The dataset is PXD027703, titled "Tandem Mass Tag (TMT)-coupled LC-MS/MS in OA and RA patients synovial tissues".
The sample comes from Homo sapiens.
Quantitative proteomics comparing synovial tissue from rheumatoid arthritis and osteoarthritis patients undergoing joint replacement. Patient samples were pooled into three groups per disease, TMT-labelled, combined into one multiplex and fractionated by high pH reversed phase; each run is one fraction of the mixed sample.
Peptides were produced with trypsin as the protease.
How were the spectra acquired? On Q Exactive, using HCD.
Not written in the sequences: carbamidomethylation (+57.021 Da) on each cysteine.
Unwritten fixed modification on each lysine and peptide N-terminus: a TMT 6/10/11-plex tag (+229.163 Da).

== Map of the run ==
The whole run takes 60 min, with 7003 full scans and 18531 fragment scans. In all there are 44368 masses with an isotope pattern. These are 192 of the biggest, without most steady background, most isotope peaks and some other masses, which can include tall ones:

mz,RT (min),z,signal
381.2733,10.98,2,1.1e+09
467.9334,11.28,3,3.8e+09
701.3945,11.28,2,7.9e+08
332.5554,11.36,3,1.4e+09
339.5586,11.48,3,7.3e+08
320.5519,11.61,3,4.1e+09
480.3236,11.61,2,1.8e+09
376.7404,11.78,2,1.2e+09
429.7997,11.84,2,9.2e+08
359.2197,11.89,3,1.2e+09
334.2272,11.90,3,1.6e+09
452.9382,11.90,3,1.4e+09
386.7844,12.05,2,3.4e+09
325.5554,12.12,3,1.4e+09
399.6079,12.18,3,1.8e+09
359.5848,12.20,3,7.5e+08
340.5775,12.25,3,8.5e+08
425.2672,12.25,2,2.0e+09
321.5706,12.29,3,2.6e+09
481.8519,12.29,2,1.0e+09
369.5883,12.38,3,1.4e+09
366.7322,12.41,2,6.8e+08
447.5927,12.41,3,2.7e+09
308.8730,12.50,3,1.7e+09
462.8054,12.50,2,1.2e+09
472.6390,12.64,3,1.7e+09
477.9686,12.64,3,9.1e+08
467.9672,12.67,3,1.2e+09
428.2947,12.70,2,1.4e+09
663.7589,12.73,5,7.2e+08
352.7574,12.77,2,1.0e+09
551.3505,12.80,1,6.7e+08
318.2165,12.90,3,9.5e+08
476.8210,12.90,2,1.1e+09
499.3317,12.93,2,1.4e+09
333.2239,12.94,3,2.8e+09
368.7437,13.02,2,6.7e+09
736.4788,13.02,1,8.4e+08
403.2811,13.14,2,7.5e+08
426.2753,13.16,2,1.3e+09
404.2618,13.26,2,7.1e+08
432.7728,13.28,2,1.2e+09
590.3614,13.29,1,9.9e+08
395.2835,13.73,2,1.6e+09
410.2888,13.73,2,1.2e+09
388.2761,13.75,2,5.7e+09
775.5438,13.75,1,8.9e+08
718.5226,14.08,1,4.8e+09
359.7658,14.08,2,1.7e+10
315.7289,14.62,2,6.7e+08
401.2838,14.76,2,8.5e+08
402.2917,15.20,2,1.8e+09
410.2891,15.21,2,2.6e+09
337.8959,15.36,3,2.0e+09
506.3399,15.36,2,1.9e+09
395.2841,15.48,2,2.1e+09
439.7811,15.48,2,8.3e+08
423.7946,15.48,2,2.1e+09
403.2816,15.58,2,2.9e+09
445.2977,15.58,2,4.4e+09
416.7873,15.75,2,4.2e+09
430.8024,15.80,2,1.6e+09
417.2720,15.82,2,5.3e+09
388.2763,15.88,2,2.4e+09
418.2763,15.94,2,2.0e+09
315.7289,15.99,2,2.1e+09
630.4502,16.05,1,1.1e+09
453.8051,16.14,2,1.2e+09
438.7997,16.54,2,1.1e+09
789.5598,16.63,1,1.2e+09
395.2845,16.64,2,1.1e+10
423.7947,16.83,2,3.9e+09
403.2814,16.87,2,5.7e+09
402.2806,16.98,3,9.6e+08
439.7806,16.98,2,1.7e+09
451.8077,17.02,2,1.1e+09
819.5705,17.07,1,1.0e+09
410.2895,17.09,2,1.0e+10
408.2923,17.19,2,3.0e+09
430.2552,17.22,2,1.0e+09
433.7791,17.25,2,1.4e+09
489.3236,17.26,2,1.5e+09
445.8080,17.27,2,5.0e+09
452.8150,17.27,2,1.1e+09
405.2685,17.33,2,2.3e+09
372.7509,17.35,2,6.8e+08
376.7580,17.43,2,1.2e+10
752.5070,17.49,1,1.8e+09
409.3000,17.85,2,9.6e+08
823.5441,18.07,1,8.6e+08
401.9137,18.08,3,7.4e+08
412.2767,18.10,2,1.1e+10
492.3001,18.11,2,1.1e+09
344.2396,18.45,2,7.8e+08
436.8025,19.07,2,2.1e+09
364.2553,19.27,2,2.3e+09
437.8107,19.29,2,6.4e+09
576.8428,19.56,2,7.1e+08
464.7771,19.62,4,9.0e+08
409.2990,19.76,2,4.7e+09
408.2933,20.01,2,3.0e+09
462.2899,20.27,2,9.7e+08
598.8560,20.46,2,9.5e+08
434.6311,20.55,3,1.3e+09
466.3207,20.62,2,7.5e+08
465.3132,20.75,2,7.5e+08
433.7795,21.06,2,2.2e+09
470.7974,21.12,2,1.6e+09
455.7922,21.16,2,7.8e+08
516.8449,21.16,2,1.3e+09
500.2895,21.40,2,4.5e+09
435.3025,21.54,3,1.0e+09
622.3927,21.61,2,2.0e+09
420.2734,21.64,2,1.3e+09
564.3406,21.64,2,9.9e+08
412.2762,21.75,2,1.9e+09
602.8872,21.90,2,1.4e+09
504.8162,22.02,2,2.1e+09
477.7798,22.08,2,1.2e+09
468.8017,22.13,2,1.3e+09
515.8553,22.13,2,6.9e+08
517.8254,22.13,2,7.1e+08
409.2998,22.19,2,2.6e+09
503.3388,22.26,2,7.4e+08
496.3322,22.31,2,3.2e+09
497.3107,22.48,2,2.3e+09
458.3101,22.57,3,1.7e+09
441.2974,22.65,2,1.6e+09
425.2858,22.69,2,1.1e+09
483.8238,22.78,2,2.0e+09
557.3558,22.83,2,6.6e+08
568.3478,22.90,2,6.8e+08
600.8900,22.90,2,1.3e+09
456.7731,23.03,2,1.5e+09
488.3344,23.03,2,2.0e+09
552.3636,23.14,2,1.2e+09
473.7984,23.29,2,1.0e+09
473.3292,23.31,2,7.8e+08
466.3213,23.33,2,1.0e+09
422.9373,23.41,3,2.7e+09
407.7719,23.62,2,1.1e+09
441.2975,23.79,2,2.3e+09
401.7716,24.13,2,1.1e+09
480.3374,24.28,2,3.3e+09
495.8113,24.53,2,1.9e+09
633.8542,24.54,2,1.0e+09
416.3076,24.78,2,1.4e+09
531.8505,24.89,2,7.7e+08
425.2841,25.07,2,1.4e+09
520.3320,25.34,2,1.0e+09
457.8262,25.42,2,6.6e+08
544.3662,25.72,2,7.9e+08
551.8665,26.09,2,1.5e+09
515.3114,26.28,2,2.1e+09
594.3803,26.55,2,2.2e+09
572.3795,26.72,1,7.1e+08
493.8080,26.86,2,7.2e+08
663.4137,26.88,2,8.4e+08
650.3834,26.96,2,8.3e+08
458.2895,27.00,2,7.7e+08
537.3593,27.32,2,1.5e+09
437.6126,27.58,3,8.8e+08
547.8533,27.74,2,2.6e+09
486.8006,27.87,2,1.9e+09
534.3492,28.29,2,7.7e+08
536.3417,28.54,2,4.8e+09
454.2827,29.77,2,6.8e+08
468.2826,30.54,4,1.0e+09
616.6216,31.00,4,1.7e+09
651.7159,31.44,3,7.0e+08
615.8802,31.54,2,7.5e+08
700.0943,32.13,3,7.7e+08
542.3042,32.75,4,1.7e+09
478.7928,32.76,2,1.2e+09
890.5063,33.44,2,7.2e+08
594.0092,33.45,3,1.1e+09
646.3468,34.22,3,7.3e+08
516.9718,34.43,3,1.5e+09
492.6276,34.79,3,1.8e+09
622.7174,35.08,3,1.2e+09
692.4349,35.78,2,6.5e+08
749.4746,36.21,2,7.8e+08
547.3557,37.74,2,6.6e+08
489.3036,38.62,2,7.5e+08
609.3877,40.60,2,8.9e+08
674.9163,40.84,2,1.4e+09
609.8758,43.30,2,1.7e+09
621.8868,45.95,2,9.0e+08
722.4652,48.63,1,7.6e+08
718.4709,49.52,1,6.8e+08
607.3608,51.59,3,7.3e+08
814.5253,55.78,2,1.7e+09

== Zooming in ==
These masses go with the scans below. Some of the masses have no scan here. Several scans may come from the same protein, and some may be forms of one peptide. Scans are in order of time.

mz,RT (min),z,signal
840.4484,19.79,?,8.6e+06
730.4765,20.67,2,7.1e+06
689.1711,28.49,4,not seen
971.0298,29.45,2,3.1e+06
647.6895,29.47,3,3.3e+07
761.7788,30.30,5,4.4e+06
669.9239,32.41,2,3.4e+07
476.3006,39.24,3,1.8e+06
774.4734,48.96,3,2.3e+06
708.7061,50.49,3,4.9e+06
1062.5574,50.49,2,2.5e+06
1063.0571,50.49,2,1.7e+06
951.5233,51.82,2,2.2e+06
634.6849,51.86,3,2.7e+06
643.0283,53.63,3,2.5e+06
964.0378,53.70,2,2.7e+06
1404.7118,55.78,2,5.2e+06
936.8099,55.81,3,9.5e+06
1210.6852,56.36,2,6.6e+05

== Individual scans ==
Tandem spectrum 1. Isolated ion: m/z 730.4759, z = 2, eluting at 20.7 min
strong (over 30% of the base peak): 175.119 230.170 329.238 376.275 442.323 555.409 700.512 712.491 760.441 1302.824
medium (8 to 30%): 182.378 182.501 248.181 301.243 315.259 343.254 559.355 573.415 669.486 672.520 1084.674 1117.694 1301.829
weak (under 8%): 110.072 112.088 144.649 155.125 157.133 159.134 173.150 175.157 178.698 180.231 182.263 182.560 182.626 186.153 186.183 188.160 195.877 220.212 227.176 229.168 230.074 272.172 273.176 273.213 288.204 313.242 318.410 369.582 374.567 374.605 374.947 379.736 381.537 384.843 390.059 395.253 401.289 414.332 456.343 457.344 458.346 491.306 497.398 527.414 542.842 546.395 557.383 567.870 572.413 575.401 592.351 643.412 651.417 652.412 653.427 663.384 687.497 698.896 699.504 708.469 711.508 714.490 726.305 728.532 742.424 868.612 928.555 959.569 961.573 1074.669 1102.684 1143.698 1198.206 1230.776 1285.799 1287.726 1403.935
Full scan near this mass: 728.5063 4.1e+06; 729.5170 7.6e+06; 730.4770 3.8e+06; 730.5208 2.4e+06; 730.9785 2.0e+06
Candidates, best first:
#1 LKPATDK: 0.99
Ion assignments: 230.170 whole tag | 315.259 a1 | 343.254 b1 | 376.275 y1 | 491.306 y2 | 542.842 b6²⁺ | 559.355 y6²⁺ | 592.351 y3 | 663.384 y4 | 672.520 a2 | 700.512 b2 | 742.424 y5-H2O | 760.441 y5 | 868.612 b4 | 1084.674 b6 | 1117.694 y6

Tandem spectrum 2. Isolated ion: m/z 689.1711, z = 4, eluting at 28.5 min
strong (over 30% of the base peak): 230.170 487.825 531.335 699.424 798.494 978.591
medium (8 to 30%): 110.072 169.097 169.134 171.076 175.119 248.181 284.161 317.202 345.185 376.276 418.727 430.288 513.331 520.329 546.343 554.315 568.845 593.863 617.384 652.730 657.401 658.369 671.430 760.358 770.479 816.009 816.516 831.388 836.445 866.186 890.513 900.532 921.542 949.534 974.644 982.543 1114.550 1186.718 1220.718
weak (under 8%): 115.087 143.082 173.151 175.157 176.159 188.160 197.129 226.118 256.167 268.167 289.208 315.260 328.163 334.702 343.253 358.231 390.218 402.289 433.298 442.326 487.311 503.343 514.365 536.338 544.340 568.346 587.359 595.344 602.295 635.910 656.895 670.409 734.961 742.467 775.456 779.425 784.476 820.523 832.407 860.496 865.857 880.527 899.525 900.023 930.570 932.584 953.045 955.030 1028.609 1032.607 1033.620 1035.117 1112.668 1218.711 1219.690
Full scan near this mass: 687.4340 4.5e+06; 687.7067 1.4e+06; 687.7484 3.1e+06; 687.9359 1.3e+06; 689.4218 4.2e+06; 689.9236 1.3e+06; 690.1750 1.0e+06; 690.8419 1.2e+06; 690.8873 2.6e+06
Candidates, best first:
#1 SLTPAVPVESKPDKPSGK: 0.99
Ion assignments: 230.170 whole tag | 268.167 PAV internal | 289.208 a1 | 317.202 b1 | 376.276 y1 | 402.289 a2 | 430.288 b2 | 433.298 y2 | 487.825 y5²⁺ | 503.343 a3 | 520.329 y3 | 531.335 b3 | 536.338 y6-H2O²⁺ | 544.340 y9³⁺ | 587.359 y10³⁺ | 593.863 y7²⁺ | 617.384 y4 | 652.730 y12³⁺ | 671.430 a5 | 699.424 b5 | 784.476 b11²⁺ | 798.494 b6 | 816.009 y9²⁺ | 816.516 y9²⁺ iso1 | 880.527 y10²⁺ | 890.513 b13²⁺ | 921.542 y11-NH3²⁺ | 974.644 y5 | 978.591 y12²⁺ | 1186.718 y7

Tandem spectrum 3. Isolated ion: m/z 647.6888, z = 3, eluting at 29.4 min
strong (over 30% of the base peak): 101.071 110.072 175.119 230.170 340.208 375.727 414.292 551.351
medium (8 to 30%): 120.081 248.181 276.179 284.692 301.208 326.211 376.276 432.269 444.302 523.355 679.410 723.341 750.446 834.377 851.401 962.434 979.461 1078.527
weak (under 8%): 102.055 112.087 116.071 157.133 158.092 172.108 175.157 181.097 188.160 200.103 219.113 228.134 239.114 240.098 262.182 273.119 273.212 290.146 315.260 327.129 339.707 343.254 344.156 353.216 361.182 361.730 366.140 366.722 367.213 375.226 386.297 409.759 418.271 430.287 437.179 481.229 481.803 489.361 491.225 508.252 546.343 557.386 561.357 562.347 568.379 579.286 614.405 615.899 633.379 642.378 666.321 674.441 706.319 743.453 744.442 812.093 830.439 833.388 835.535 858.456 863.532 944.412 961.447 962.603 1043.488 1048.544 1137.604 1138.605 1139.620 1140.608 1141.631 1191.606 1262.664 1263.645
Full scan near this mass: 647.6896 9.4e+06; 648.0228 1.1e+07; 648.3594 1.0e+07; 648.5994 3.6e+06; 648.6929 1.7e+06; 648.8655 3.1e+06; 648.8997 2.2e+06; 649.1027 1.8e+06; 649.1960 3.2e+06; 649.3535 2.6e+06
Candidates, best first:
#1 AIHQALVQQGSAFADR: 0.99
Ion assignments: 101.071 imm Q | 110.072 imm H | 112.087 imm R-NH3 | 120.081 imm F | 158.092 y1-NH3 | 172.108 QA-CO internal | 175.119 y1 | 181.097 y3²⁺ | 200.103 QA internal | 219.113 AF internal | 228.134 VQ internal | 230.170 whole tag | 273.119 y2-NH3 | 273.212 a1 | 276.179 b3²⁺ | 290.146 y2 | 301.208 b1 | 340.208 b4²⁺ | 344.156 y3-NH3 | 361.182 y3 | 366.722 b5-H2O²⁺ | 367.213 b5-NH3²⁺ | 375.727 b5²⁺ | 386.297 a2 | 414.292 b2 | 432.269 b6²⁺ | 481.229 y9-H2O²⁺ | 481.803 b7²⁺ | 491.225 y4-NH3 | 508.252 y4 | 523.355 a3 | 551.351 b3 | 579.286 y5 | 666.321 y6 | 679.410 b4 | 706.319 y7-NH3 | 723.341 y7 | 750.446 b5 | 833.388 y8-H2O | 834.377 y8-NH3 | 835.535 a6 | 851.401 y8 | 863.532 b6 | 961.447 y9-H2O | 962.434 y9-NH3 | 962.603 b7 | 979.461 y9 | 1078.527 y10 | 1191.606 y11

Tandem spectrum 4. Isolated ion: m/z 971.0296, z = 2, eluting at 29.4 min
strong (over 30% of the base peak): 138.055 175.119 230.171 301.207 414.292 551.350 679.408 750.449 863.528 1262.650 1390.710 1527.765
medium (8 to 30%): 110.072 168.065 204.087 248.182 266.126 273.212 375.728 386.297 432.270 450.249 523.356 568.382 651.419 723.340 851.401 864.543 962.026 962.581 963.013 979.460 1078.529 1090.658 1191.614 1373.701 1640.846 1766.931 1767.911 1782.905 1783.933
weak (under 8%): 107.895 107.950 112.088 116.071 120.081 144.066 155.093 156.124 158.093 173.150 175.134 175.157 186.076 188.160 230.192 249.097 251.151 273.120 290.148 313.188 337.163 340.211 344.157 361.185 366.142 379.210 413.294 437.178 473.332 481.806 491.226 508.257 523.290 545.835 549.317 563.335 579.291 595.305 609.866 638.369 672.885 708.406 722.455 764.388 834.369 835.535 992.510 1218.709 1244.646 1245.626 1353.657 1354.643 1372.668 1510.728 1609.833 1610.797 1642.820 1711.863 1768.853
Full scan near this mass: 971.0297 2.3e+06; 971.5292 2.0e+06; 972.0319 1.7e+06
Same neutral mass as scan 3, in a different charge state and at about the same time. The peaks in common include that scan's y3, y4, y5, y7, y8, y9, y10 and y11.
Candidates, best first:
#1 AIHQALVQQGSAFADR: 0.99
Ion assignments: 110.072 imm H | 112.088 imm R-NH3 | 120.081 imm F | 158.093 y1-NH3 | 175.119 y1 | 230.171 whole tag | 251.151 IH internal | 266.126 HQ internal | 273.120 y2-NH3 | 273.212 a1 | 290.148 y2 | 301.207 b1 | 313.188 QAL internal | 337.163 HQA internal | 344.157 y3-NH3 | 361.185 y3 | 379.210 IHQ internal | 386.297 a2 | 414.292 b2 | 450.249 IHQA internal | 491.226 y4-NH3 | 508.257 y4 | 523.356 a3 | 545.835 b8²⁺ | 551.350 b3 | 579.291 y5 | 609.866 b9²⁺ | 638.369 b10²⁺ | 651.419 a4 | 672.885 b11-H2O²⁺ | 679.408 b4 | 708.406 b12-H2O²⁺ | 722.455 a5 | 723.340 y7 | 750.449 b5 | 764.388 y14²⁺ | 834.369 y8-NH3 | 835.535 a6 | 851.401 y8 | 863.528 b6 | 962.026 parent-H2O²⁺ | 979.460 y9 | 1078.529 y10 | 1090.658 b8 | 1191.614 y11 | 1218.709 b9 | 1244.646 y12-H2O | 1245.626 y12-NH3 | 1262.650 y12 | 1373.701 y13-NH3 | 1390.710 y13 | 1510.728 y14-NH3 | 1527.765 y14 | 1640.846 y15 | 1766.931 b15

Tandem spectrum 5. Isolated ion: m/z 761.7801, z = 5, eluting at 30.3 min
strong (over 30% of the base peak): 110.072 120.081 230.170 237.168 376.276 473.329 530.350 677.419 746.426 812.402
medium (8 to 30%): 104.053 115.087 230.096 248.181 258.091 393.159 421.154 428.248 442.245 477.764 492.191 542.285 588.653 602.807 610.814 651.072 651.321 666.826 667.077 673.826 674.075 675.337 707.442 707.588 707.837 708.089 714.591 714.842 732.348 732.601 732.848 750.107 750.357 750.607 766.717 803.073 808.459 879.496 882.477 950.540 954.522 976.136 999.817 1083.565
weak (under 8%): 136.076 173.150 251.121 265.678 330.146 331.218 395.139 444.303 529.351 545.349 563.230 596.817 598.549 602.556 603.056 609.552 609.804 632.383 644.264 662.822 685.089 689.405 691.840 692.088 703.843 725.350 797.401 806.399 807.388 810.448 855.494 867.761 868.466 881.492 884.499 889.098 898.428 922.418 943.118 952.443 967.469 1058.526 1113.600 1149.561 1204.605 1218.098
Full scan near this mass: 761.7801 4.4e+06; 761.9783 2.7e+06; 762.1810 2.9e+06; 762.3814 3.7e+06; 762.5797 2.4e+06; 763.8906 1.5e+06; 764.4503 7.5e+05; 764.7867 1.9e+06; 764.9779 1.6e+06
Candidates, best first:
#1 TLTSGGHAEHEGKPYCNHPCYAAMFGPK: 0.99
Ion assignments: 104.053 imm M | 110.072 imm H | 120.081 imm F | 136.076 imm Y | 230.096 PC-CO internal | 230.170 whole tag | 237.168 y2²⁺ | 258.091 PC internal | 265.678 y3²⁺ | 331.218 b1 | 376.276 y1 | 395.139 CYA internal | 421.154 PYC internal | 442.245 b7²⁺ | 444.303 b2 | 473.329 y2 | 477.764 b8²⁺ | 492.191 PCYA internal | 530.350 y3 | 542.285 b9²⁺ | 545.349 b3 | 563.230 PCYAA internal | 588.653 b13³⁺ | 610.814 b10²⁺ | 632.383 b4 | 675.337 b11²⁺ | 677.419 y4 | 689.405 b5 | 703.843 b12²⁺ | 746.426 b6 | 766.717 b17³⁺ | 808.459 y5 | 812.402 b18³⁺ | 879.496 y6 | 882.477 b13²⁺ | 950.540 y7 | 952.443 b21³⁺ | 954.522 b8 | 976.136 b22³⁺ | 999.817 b23³⁺ | 1083.565 b9 | 1113.600 y8 | 1149.561 b17²⁺ | 1218.098 b18²⁺

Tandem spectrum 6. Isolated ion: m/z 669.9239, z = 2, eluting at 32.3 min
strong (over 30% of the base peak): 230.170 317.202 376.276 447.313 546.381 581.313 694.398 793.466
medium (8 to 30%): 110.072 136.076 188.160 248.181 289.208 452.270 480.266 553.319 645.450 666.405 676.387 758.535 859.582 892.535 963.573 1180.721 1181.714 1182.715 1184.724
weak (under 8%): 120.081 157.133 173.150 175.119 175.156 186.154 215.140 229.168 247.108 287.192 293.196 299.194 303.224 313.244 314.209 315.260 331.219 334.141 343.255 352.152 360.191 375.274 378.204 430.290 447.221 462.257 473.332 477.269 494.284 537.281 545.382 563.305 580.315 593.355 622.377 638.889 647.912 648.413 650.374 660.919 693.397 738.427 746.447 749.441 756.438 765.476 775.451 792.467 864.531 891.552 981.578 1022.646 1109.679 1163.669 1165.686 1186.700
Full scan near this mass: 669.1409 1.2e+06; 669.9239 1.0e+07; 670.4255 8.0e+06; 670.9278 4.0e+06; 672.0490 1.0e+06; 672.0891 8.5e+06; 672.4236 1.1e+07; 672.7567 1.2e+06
Candidates, best first:
#1 SYTLVVAK: 0.99
Ion assignments: 136.076 imm Y | 215.140 TL internal | 230.170 whole tag | 289.208 a1 | 314.209 TLV internal | 317.202 b1 | 360.191 YTL-H2O internal | 376.276 y1 | 378.204 YTL internal | 430.290 y6²⁺ | 447.313 y2 | 452.270 a2 | 462.257 b2-H2O | 477.269 YTLV internal | 480.266 b2 | 546.381 y3 | 553.319 a3 | 563.305 b3-H2O | 581.313 b3 | 645.450 y4 | 660.919 parent-H2O²⁺ | 666.405 a4 | 676.387 b4-H2O | 694.398 b4 | 758.535 y5 | 765.476 a5 | 775.451 b5-H2O | 793.466 b5 | 859.582 y6 | 892.535 b6 | 963.573 b7 | 1022.646 y7

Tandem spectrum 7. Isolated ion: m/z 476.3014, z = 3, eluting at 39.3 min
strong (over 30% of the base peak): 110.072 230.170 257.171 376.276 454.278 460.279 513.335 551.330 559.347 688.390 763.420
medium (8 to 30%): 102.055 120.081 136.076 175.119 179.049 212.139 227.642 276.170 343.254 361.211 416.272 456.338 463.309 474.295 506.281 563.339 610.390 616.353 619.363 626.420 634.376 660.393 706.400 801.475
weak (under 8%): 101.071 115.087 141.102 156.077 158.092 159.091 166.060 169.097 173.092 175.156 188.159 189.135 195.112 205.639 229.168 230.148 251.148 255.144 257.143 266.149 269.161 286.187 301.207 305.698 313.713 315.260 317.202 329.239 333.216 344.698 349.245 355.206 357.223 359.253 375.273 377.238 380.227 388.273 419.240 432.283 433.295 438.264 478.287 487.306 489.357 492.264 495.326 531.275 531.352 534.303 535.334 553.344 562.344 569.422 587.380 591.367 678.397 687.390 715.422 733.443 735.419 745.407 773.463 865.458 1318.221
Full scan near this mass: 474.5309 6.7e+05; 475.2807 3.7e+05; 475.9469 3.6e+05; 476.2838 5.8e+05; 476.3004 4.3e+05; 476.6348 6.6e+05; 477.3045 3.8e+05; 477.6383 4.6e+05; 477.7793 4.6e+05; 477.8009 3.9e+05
Candidates, best first:
#1 MVVELLHK: 0.99
Ion assignments: 102.055 imm E | 110.072 imm H | 230.170 whole tag | 251.148 LH internal | 257.171 y2²⁺ | 313.713 y3²⁺ | 333.216 a1 | 359.253 y1-NH3 | 361.211 b1 | 376.276 y1 | 432.283 a2 | 460.279 b2 | 495.326 y2-H2O | 513.335 y2 | 531.352 a3 | 559.347 b3 | 626.420 y3 | 660.393 a4 | 688.390 b4 | 801.475 b5

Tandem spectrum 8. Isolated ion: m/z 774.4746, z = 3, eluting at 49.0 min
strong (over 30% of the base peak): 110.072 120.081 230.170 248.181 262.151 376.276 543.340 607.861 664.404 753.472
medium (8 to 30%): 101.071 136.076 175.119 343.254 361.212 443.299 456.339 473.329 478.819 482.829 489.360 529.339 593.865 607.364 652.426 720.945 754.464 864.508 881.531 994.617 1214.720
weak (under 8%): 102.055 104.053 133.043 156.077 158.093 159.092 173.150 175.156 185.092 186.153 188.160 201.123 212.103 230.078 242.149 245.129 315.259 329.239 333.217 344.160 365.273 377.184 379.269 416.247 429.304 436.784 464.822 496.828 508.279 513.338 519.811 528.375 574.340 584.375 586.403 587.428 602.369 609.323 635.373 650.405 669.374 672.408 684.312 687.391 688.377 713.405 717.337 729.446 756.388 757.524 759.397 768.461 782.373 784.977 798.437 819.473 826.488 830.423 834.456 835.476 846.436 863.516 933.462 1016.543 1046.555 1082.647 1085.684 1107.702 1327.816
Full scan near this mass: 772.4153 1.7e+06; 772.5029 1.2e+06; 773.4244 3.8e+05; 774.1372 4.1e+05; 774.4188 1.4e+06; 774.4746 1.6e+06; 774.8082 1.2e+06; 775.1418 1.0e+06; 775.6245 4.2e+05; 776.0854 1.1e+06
Candidates, best first:
#1 KGIQAEEILQTYLK: 0.99
Ion assignments: 101.071 imm Q | 102.055 imm E | 136.076 imm Y | 230.170 whole tag | 242.149 IQ internal | 376.276 y1 | 379.269 b3²⁺ | 443.299 b4²⁺ | 478.819 b5²⁺ | 489.360 y2 | 543.340 b6²⁺ | 587.428 b1 | 607.861 b7²⁺ | 652.426 y3 | 664.404 b8²⁺ | 720.945 b9²⁺ | 753.472 y4 | 784.977 b10²⁺ | 826.488 b11-H2O²⁺ | 863.516 y5-H2O | 864.508 y5-NH3 | 881.531 y5 | 994.617 y6 | 1085.684 b6 | 1107.702 y7 | 1214.720 b7

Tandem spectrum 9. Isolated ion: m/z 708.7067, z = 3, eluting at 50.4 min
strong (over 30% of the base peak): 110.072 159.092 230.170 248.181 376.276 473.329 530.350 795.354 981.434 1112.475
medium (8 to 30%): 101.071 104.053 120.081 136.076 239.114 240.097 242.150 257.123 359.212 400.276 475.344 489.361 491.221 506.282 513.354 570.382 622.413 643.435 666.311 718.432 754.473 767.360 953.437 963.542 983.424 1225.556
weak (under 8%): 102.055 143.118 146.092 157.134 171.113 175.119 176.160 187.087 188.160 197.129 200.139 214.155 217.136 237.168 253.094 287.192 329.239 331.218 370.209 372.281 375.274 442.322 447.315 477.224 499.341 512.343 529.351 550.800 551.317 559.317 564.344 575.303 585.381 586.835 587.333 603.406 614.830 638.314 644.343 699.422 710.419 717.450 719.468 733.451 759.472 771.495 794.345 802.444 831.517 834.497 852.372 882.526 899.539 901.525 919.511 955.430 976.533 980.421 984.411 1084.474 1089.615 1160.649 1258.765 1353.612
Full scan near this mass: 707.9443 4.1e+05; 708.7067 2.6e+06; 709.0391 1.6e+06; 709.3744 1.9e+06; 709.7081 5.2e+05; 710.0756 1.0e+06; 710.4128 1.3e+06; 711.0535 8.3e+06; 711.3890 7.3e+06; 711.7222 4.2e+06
Candidates, best first:
#1 EFCEWMIQQIGPK: 0.99
Ion assignments: 101.071 imm Q | 102.055 imm E | 104.053 imm M | 120.081 imm F | 143.118 IG-CO internal | 159.092 imm W | 171.113 IG internal | 214.155 IQ-CO internal | 230.170 whole tag | 237.168 y2²⁺ | 242.150 IQ internal | 257.123 QQ internal | 331.218 a1 | 359.212 b1 | 370.209 IQQ internal | 376.276 y1 | 473.329 y2 | 506.282 b2 | 512.343 y3-H2O | 530.350 y3 | 638.314 a3 | 643.435 y4 | 666.311 b3 | 754.473 y5-NH3 | 767.360 a4 | 771.495 y5 | 795.354 b4 | 882.526 y6-NH3 | 953.437 a5 | 981.434 b5 | 1084.474 a6 | 1112.475 b6 | 1225.556 b7 | 1353.612 b8

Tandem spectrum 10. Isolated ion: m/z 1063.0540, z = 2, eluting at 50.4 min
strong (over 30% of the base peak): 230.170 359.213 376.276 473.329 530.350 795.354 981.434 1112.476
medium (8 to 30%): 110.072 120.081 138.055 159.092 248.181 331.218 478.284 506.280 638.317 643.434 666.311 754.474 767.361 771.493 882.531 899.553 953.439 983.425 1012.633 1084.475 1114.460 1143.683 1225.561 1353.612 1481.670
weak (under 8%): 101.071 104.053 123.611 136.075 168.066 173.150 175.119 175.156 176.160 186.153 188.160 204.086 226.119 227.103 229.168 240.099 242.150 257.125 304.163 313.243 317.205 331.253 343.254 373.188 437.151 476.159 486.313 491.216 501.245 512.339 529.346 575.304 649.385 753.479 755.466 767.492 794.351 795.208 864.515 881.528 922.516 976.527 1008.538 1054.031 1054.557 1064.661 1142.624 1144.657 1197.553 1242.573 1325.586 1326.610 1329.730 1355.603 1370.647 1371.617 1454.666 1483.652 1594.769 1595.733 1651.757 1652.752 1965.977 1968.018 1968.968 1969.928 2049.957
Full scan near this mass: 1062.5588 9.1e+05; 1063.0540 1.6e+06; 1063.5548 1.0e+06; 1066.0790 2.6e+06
Candidates, best first:
#1 EFCEWMIQQIGPK at M+1: 0.99
Ion assignments: 101.071 imm Q | 104.053 imm M | 120.081 imm F | 159.092 imm W | 230.170 whole tag | 242.150 IQ internal | 257.125 QQ internal | 331.218 a1 | 359.213 b1 | 373.188 MIQ internal | 376.276 y1 | 437.151 FCE internal | 473.329 y2 | 476.159 CEW internal | 478.284 a2 | 506.280 b2 | 512.339 y3-H2O | 530.350 y3 | 638.317 a3 | 643.434 y4 | 666.311 b3 | 754.474 y5-NH3 | 767.361 a4 | 771.493 y5 | 795.354 b4 | 882.531 y6-NH3 | 899.553 y6 | 953.439 a5 | 981.434 b5 | 1012.633 y7 | 1084.475 a6 | 1112.476 b6 | 1143.683 y8 | 1225.561 b7 | 1353.612 b8 | 1481.670 b9 | 1594.769 b10

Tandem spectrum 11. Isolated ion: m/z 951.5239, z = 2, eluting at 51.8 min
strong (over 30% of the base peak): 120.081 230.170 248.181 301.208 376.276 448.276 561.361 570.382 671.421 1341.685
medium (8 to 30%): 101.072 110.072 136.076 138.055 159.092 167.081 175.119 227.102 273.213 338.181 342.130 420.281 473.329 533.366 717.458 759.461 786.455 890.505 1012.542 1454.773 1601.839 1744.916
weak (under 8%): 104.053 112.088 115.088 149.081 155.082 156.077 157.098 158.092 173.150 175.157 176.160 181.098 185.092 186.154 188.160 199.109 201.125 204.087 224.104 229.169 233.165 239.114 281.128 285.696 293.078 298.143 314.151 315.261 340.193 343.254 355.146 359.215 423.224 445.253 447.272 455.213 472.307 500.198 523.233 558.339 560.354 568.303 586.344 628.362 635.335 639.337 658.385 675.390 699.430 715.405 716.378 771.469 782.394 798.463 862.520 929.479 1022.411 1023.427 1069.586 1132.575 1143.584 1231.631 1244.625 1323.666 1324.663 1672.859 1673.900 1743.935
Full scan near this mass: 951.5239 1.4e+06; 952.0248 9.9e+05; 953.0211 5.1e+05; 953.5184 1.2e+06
Candidates, best first:
#1 AFLPTMPEDLLAQAR: 0.99
Ion assignments: 101.072 imm Q | 104.053 imm M | 112.088 imm R-NH3 | 120.081 imm F | 158.092 y1-NH3 | 175.119 y1 | 181.098 PT-H2O internal | 199.109 PT internal | 227.102 PE internal | 230.170 whole tag | 273.213 a1 | 301.208 b1 | 342.130 PED internal | 420.281 a2 | 445.253 y4 | 448.276 b2 | 455.213 PEDL internal | 533.366 a3 | 558.339 y5 | 561.361 b3 | 568.303 PEDLL internal | 639.337 PEDLLA internal | 671.421 y6 | 759.461 b5 | 786.455 y7 | 890.505 b6 | 1012.542 y9 | 1143.584 y10 | 1231.631 b9 | 1244.625 y11 | 1323.666 y12-H2O | 1324.663 y12-NH3 | 1341.685 y12 | 1454.773 y13 | 1601.839 y14

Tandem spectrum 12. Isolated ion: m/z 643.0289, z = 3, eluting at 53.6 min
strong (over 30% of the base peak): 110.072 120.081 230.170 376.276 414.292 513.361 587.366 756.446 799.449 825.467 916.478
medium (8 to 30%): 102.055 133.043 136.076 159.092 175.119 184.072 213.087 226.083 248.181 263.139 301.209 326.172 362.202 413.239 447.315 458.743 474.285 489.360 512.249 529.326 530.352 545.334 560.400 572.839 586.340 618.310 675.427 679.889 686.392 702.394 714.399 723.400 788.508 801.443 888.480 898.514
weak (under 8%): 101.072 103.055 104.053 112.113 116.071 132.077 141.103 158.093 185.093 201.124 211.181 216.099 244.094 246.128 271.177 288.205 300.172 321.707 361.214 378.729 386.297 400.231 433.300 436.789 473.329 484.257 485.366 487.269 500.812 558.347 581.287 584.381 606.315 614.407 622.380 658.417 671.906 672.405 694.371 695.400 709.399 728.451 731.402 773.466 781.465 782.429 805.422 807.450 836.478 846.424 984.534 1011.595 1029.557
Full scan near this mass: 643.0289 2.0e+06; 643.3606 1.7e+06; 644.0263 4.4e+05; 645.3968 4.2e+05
Candidates, best first:
#1 ALVENCLVPDLWIR: 0.99
Ion assignments: 102.055 imm E | 133.043 imm C(cam) | 158.093 y1-NH3 | 159.092 imm W | 175.119 y1 | 230.170 whole tag | 271.177 y2-NH3 | 288.205 y2 | 301.209 b1 | 326.172 PDL internal | 386.297 a2 | 400.231 y6²⁺ | 414.292 b2 | 474.285 y3 | 485.366 a3 | 512.249 PDLW internal | 513.361 b3 | 587.366 y4 | 702.394 y5 | 728.451 a5 | 756.446 b5 | 782.429 y6-NH3 | 799.449 y6 | 805.422 y13-NH3²⁺ | 888.480 a6 | 898.514 y7 | 916.478 b6 | 1011.595 y8 | 1029.557 b7

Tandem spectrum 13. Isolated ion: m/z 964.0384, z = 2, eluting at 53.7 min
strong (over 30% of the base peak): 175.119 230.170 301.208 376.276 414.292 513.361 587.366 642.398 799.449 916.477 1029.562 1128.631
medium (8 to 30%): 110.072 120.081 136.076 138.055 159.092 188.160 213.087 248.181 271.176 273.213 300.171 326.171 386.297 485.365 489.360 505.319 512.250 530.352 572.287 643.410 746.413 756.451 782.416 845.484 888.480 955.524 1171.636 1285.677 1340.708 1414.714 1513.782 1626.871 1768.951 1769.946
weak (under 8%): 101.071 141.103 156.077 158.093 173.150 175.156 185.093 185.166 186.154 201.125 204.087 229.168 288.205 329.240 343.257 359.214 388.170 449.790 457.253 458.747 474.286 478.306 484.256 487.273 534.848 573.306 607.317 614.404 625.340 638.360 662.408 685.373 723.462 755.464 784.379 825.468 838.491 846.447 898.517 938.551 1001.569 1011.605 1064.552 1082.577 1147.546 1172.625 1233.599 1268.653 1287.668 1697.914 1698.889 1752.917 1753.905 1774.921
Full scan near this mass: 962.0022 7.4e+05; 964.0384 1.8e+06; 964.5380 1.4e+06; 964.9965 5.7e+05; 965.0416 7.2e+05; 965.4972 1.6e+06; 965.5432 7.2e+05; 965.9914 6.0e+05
Same neutral mass as scan 12, in a different charge state and at about the same time. Recurring here: scan 12's b7, y1, y2, y3, y4, y6, y7 and y8.
Candidates, best first:
#1 ALVENCLVPDLWIR: 0.99
Ion assignments: 158.093 y1-NH3 | 159.092 imm W | 175.119 y1 | 185.093 PD-CO internal | 213.087 PD internal | 230.170 whole tag | 271.176 y2-NH3 | 273.213 a1 | 288.205 y2 | 300.171 LW internal | 301.208 b1 | 326.171 PDL internal | 386.297 a2 | 414.292 b2 | 457.253 y3-NH3 | 474.286 y3 | 485.365 a3 | 512.250 PDLW internal | 513.361 b3 | 587.366 y4 | 625.340 PDLWI internal | 642.398 b4 | 685.373 y5-NH3 | 756.451 b5 | 782.416 y6-NH3 | 799.449 y6 | 888.480 a6 | 898.517 y7 | 916.477 b6 | 955.524 parent-NH3²⁺ | 1001.569 a7 | 1011.605 y8 | 1029.562 b7 | 1128.631 b8 | 1171.636 y9 | 1268.653 y10-NH3 | 1285.677 y10 | 1340.708 b10 | 1414.714 y11 | 1513.782 y12 | 1626.871 y13

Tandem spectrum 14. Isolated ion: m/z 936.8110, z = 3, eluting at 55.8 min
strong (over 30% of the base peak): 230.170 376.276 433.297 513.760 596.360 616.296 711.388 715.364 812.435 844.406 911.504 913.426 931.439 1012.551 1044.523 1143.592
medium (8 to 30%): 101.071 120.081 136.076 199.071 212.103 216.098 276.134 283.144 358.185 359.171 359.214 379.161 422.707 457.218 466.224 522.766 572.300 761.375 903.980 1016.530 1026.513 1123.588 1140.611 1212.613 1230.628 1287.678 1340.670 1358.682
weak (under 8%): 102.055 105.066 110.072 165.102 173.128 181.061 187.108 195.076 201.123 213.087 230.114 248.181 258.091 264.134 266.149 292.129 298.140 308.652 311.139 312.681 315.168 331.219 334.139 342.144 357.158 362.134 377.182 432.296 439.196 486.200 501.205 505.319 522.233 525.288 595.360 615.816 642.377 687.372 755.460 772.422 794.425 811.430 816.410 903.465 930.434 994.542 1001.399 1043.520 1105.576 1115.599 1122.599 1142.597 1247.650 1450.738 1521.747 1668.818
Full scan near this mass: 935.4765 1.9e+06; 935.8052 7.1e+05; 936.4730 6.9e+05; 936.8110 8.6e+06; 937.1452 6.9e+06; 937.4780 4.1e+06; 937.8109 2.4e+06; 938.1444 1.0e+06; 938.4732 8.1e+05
Candidates, best first:
#1 EPCVESLVSQYFQTVTDYGK: 0.99
Ion assignments: 101.071 imm Q | 102.055 imm E | 120.081 imm F | 136.076 imm Y | 173.128 SL-CO internal | 187.108 VS internal | 201.123 SL internal | 212.103 QT-H2O internal | 216.098 SQ internal | 230.114 QT internal | 230.170 whole tag | 258.091 PC internal | 264.134 QY-CO internal | 276.134 FQ internal | 283.144 YF-CO internal | 292.129 QY internal | 311.139 YF internal | 315.168 VSQ internal | 331.219 a1 | 357.158 PCV internal | 359.171 FQT-H2O internal | 359.214 b1 | 376.276 y1 | 377.182 FQT internal | 379.161 SQY internal | 433.297 y2 | 439.196 QYF internal | 486.200 PCVE internal | 596.360 y3 | 616.296 b3 | 687.372 a4 | 711.388 y4 | 715.364 b4 | 794.425 y5-H2O | 812.435 y5 | 816.410 a5 | 844.406 b5 | 911.504 y6 | 913.426 b6-H2O | 931.439 b6 | 994.542 y7-H2O | 1012.551 y7 | 1016.530 a7 | 1026.513 b7-H2O | 1044.523 b7 | 1115.599 a8 | 1122.599 y8-H2O | 1123.588 y8-NH3 | 1140.611 y8 | 1143.592 b8 | 1212.613 b9-H2O | 1230.628 b9 | 1287.678 y9 | 1340.670 b10-H2O | 1358.682 b10 | 1450.738 y10 | 1521.747 b11 | 1668.818 b12

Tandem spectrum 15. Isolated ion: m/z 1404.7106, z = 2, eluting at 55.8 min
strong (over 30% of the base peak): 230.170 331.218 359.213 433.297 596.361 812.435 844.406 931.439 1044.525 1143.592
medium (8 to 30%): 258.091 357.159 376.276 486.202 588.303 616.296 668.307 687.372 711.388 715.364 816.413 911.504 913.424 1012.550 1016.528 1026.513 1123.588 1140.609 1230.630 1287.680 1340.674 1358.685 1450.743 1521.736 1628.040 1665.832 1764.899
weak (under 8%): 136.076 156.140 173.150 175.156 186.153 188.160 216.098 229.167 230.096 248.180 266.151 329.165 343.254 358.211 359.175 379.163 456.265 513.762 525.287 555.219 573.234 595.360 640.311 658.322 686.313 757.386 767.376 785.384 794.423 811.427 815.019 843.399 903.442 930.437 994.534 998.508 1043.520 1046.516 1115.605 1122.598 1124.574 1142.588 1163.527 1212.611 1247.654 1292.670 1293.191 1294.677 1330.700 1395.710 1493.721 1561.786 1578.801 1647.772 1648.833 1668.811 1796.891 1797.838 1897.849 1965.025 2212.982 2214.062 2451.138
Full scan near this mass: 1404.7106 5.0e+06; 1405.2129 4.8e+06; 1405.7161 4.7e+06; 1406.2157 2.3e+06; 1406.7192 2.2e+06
Same neutral mass as scan 14, in a different charge state and at about the same time. The peaks in common include that scan's y3, y4, y5, y6, y7, y8, y9 and y10.
Candidates, best first:
#1 EPCVESLVSQYFQTVTDYGK: 0.99
Ion assignments: 136.076 imm Y | 216.098 SQ internal | 230.096 PC-CO internal | 230.170 whole tag | 258.091 PC internal | 331.218 a1 | 357.159 PCV internal | 359.213 b1 | 376.276 y1 | 379.163 SQY internal | 433.297 y2 | 456.265 b2 | 486.202 PCVE internal | 573.234 PCVES internal | 588.303 a3 | 596.361 y3 | 616.296 b3 | 686.313 PCVESL internal | 687.372 a4 | 711.388 y4 | 715.364 b4 | 794.423 y5-H2O | 812.435 y5 | 816.413 a5 | 844.406 b5 | 903.442 a6 | 911.504 y6 | 913.424 b6-H2O | 931.439 b6 | 994.534 y7-H2O | 1012.550 y7 | 1016.528 a7 | 1026.513 b7-H2O | 1044.525 b7 | 1122.598 y8-H2O | 1123.588 y8-NH3 | 1140.609 y8 | 1143.592 b8 | 1212.611 b9-H2O | 1230.630 b9 | 1287.680 y9 | 1340.674 b10-H2O | 1358.685 b10 | 1395.710 parent-H2O²⁺ | 1450.743 y10 | 1521.736 b11 | 1561.786 y11-NH3 | 1578.801 y11 | 1665.832 y12 | 1668.811 b12 | 1764.899 y13 | 1965.025 y15

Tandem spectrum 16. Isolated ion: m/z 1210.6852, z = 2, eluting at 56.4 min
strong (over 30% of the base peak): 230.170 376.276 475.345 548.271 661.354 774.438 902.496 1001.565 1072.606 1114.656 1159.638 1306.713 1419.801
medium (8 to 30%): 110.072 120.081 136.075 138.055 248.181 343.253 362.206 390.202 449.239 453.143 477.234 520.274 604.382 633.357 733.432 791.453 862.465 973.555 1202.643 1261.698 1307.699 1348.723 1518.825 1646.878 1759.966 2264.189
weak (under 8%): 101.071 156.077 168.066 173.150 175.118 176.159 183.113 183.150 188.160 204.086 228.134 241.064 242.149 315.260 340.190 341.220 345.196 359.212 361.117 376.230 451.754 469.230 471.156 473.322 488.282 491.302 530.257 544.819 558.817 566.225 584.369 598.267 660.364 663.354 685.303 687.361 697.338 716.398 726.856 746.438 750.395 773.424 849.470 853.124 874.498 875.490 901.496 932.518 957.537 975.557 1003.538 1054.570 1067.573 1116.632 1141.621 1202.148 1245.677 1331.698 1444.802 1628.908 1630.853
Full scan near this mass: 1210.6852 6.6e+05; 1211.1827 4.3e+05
Candidates, best first:
#1 CSALLQVIFSPLEEEVK: 0.99
Ion assignments: 101.071 imm Q | 120.081 imm F | 228.134 QV internal | 230.170 whole tag | 242.149 LQ internal | 341.220 LQV internal | 362.206 a1 | 376.276 y1 | 390.202 b1 | 449.239 a2 | 469.230 PLEE internal | 475.345 y2 | 477.234 b2 | 520.274 a3 | 530.257 b3-H2O | 548.271 b3 | 604.382 y3 | 633.357 a4 | 661.354 b4 | 697.338 PLEEEV internal | 716.398 y4-NH3 | 733.432 y4 | 746.438 a5 | 774.438 b5 | 862.465 y5 | 874.498 a6 | 902.496 b6 | 957.537 y6-H2O | 975.557 y6 | 1001.565 b7 | 1072.606 y7 | 1114.656 b8 | 1141.621 y8-H2O | 1159.638 y8 | 1306.713 y9 | 1419.801 y10 | 1628.908 y12-H2O

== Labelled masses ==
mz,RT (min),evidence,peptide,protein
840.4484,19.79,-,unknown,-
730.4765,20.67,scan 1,LKPATDK,CAST
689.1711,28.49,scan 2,SLTPAVPVESKPDKPSGK,CAST
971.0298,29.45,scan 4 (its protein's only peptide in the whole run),AIHQALVQQGSAFADR,CYP1B1 (rests on one peptide)
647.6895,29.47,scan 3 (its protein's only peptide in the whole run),AIHQALVQQGSAFADR,CYP1B1 (rests on one peptide)
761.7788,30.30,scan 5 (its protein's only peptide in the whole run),TLTSGGHAEHEGKPYCNHPCYAAMFGPK,CRIP1 (rests on one peptide)
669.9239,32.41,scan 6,SYTLVVAK,EPB41L2
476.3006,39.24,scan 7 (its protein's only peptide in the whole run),MVVELLHK,ANK1 (rests on one peptide)
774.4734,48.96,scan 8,KGIQAEEILQTYLK,GBP1 (or a close relative)
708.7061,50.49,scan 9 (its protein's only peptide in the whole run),EFCEWMIQQIGPK,HLA-DMA (rests on one peptide)
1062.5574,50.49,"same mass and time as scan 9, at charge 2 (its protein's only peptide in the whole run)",EFCEWMIQQIGPK,HLA-DMA (rests on one peptide)
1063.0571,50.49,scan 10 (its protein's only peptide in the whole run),EFCEWMIQQIGPK at M+1,HLA-DMA (rests on one peptide)
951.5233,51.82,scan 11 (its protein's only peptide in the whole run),AFLPTMPEDLLAQAR,RNF213 (rests on one peptide)
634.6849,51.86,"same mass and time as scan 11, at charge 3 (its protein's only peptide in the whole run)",AFLPTMPEDLLAQAR,RNF213 (rests on one peptide)
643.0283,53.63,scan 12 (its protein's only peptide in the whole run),ALVENCLVPDLWIR,SART3 (rests on one peptide)
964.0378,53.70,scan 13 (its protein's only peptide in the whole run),ALVENCLVPDLWIR,SART3 (rests on one peptide)
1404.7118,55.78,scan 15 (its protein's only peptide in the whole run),EPCVESLVSQYFQTVTDYGK,APOA2 (rests on one peptide)
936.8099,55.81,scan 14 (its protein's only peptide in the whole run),EPCVESLVSQYFQTVTDYGK,APOA2 (rests on one peptide)
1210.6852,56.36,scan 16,CSALLQVIFSPLEEEVK,GBP1 (or a close relative)

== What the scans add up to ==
- Scans 1 and 2: 2 peptides of Calpastatin (CAST, P20810). These scans cover residues 133-150 and 341-347 of its 708 residues.
- Scans 8 and 16: 2 peptides of Guanylate-binding protein 1 (GBP1, P32455). These scans cover residues 407-423 and 453-466 of its 592 residues. Each could also come from a close relative.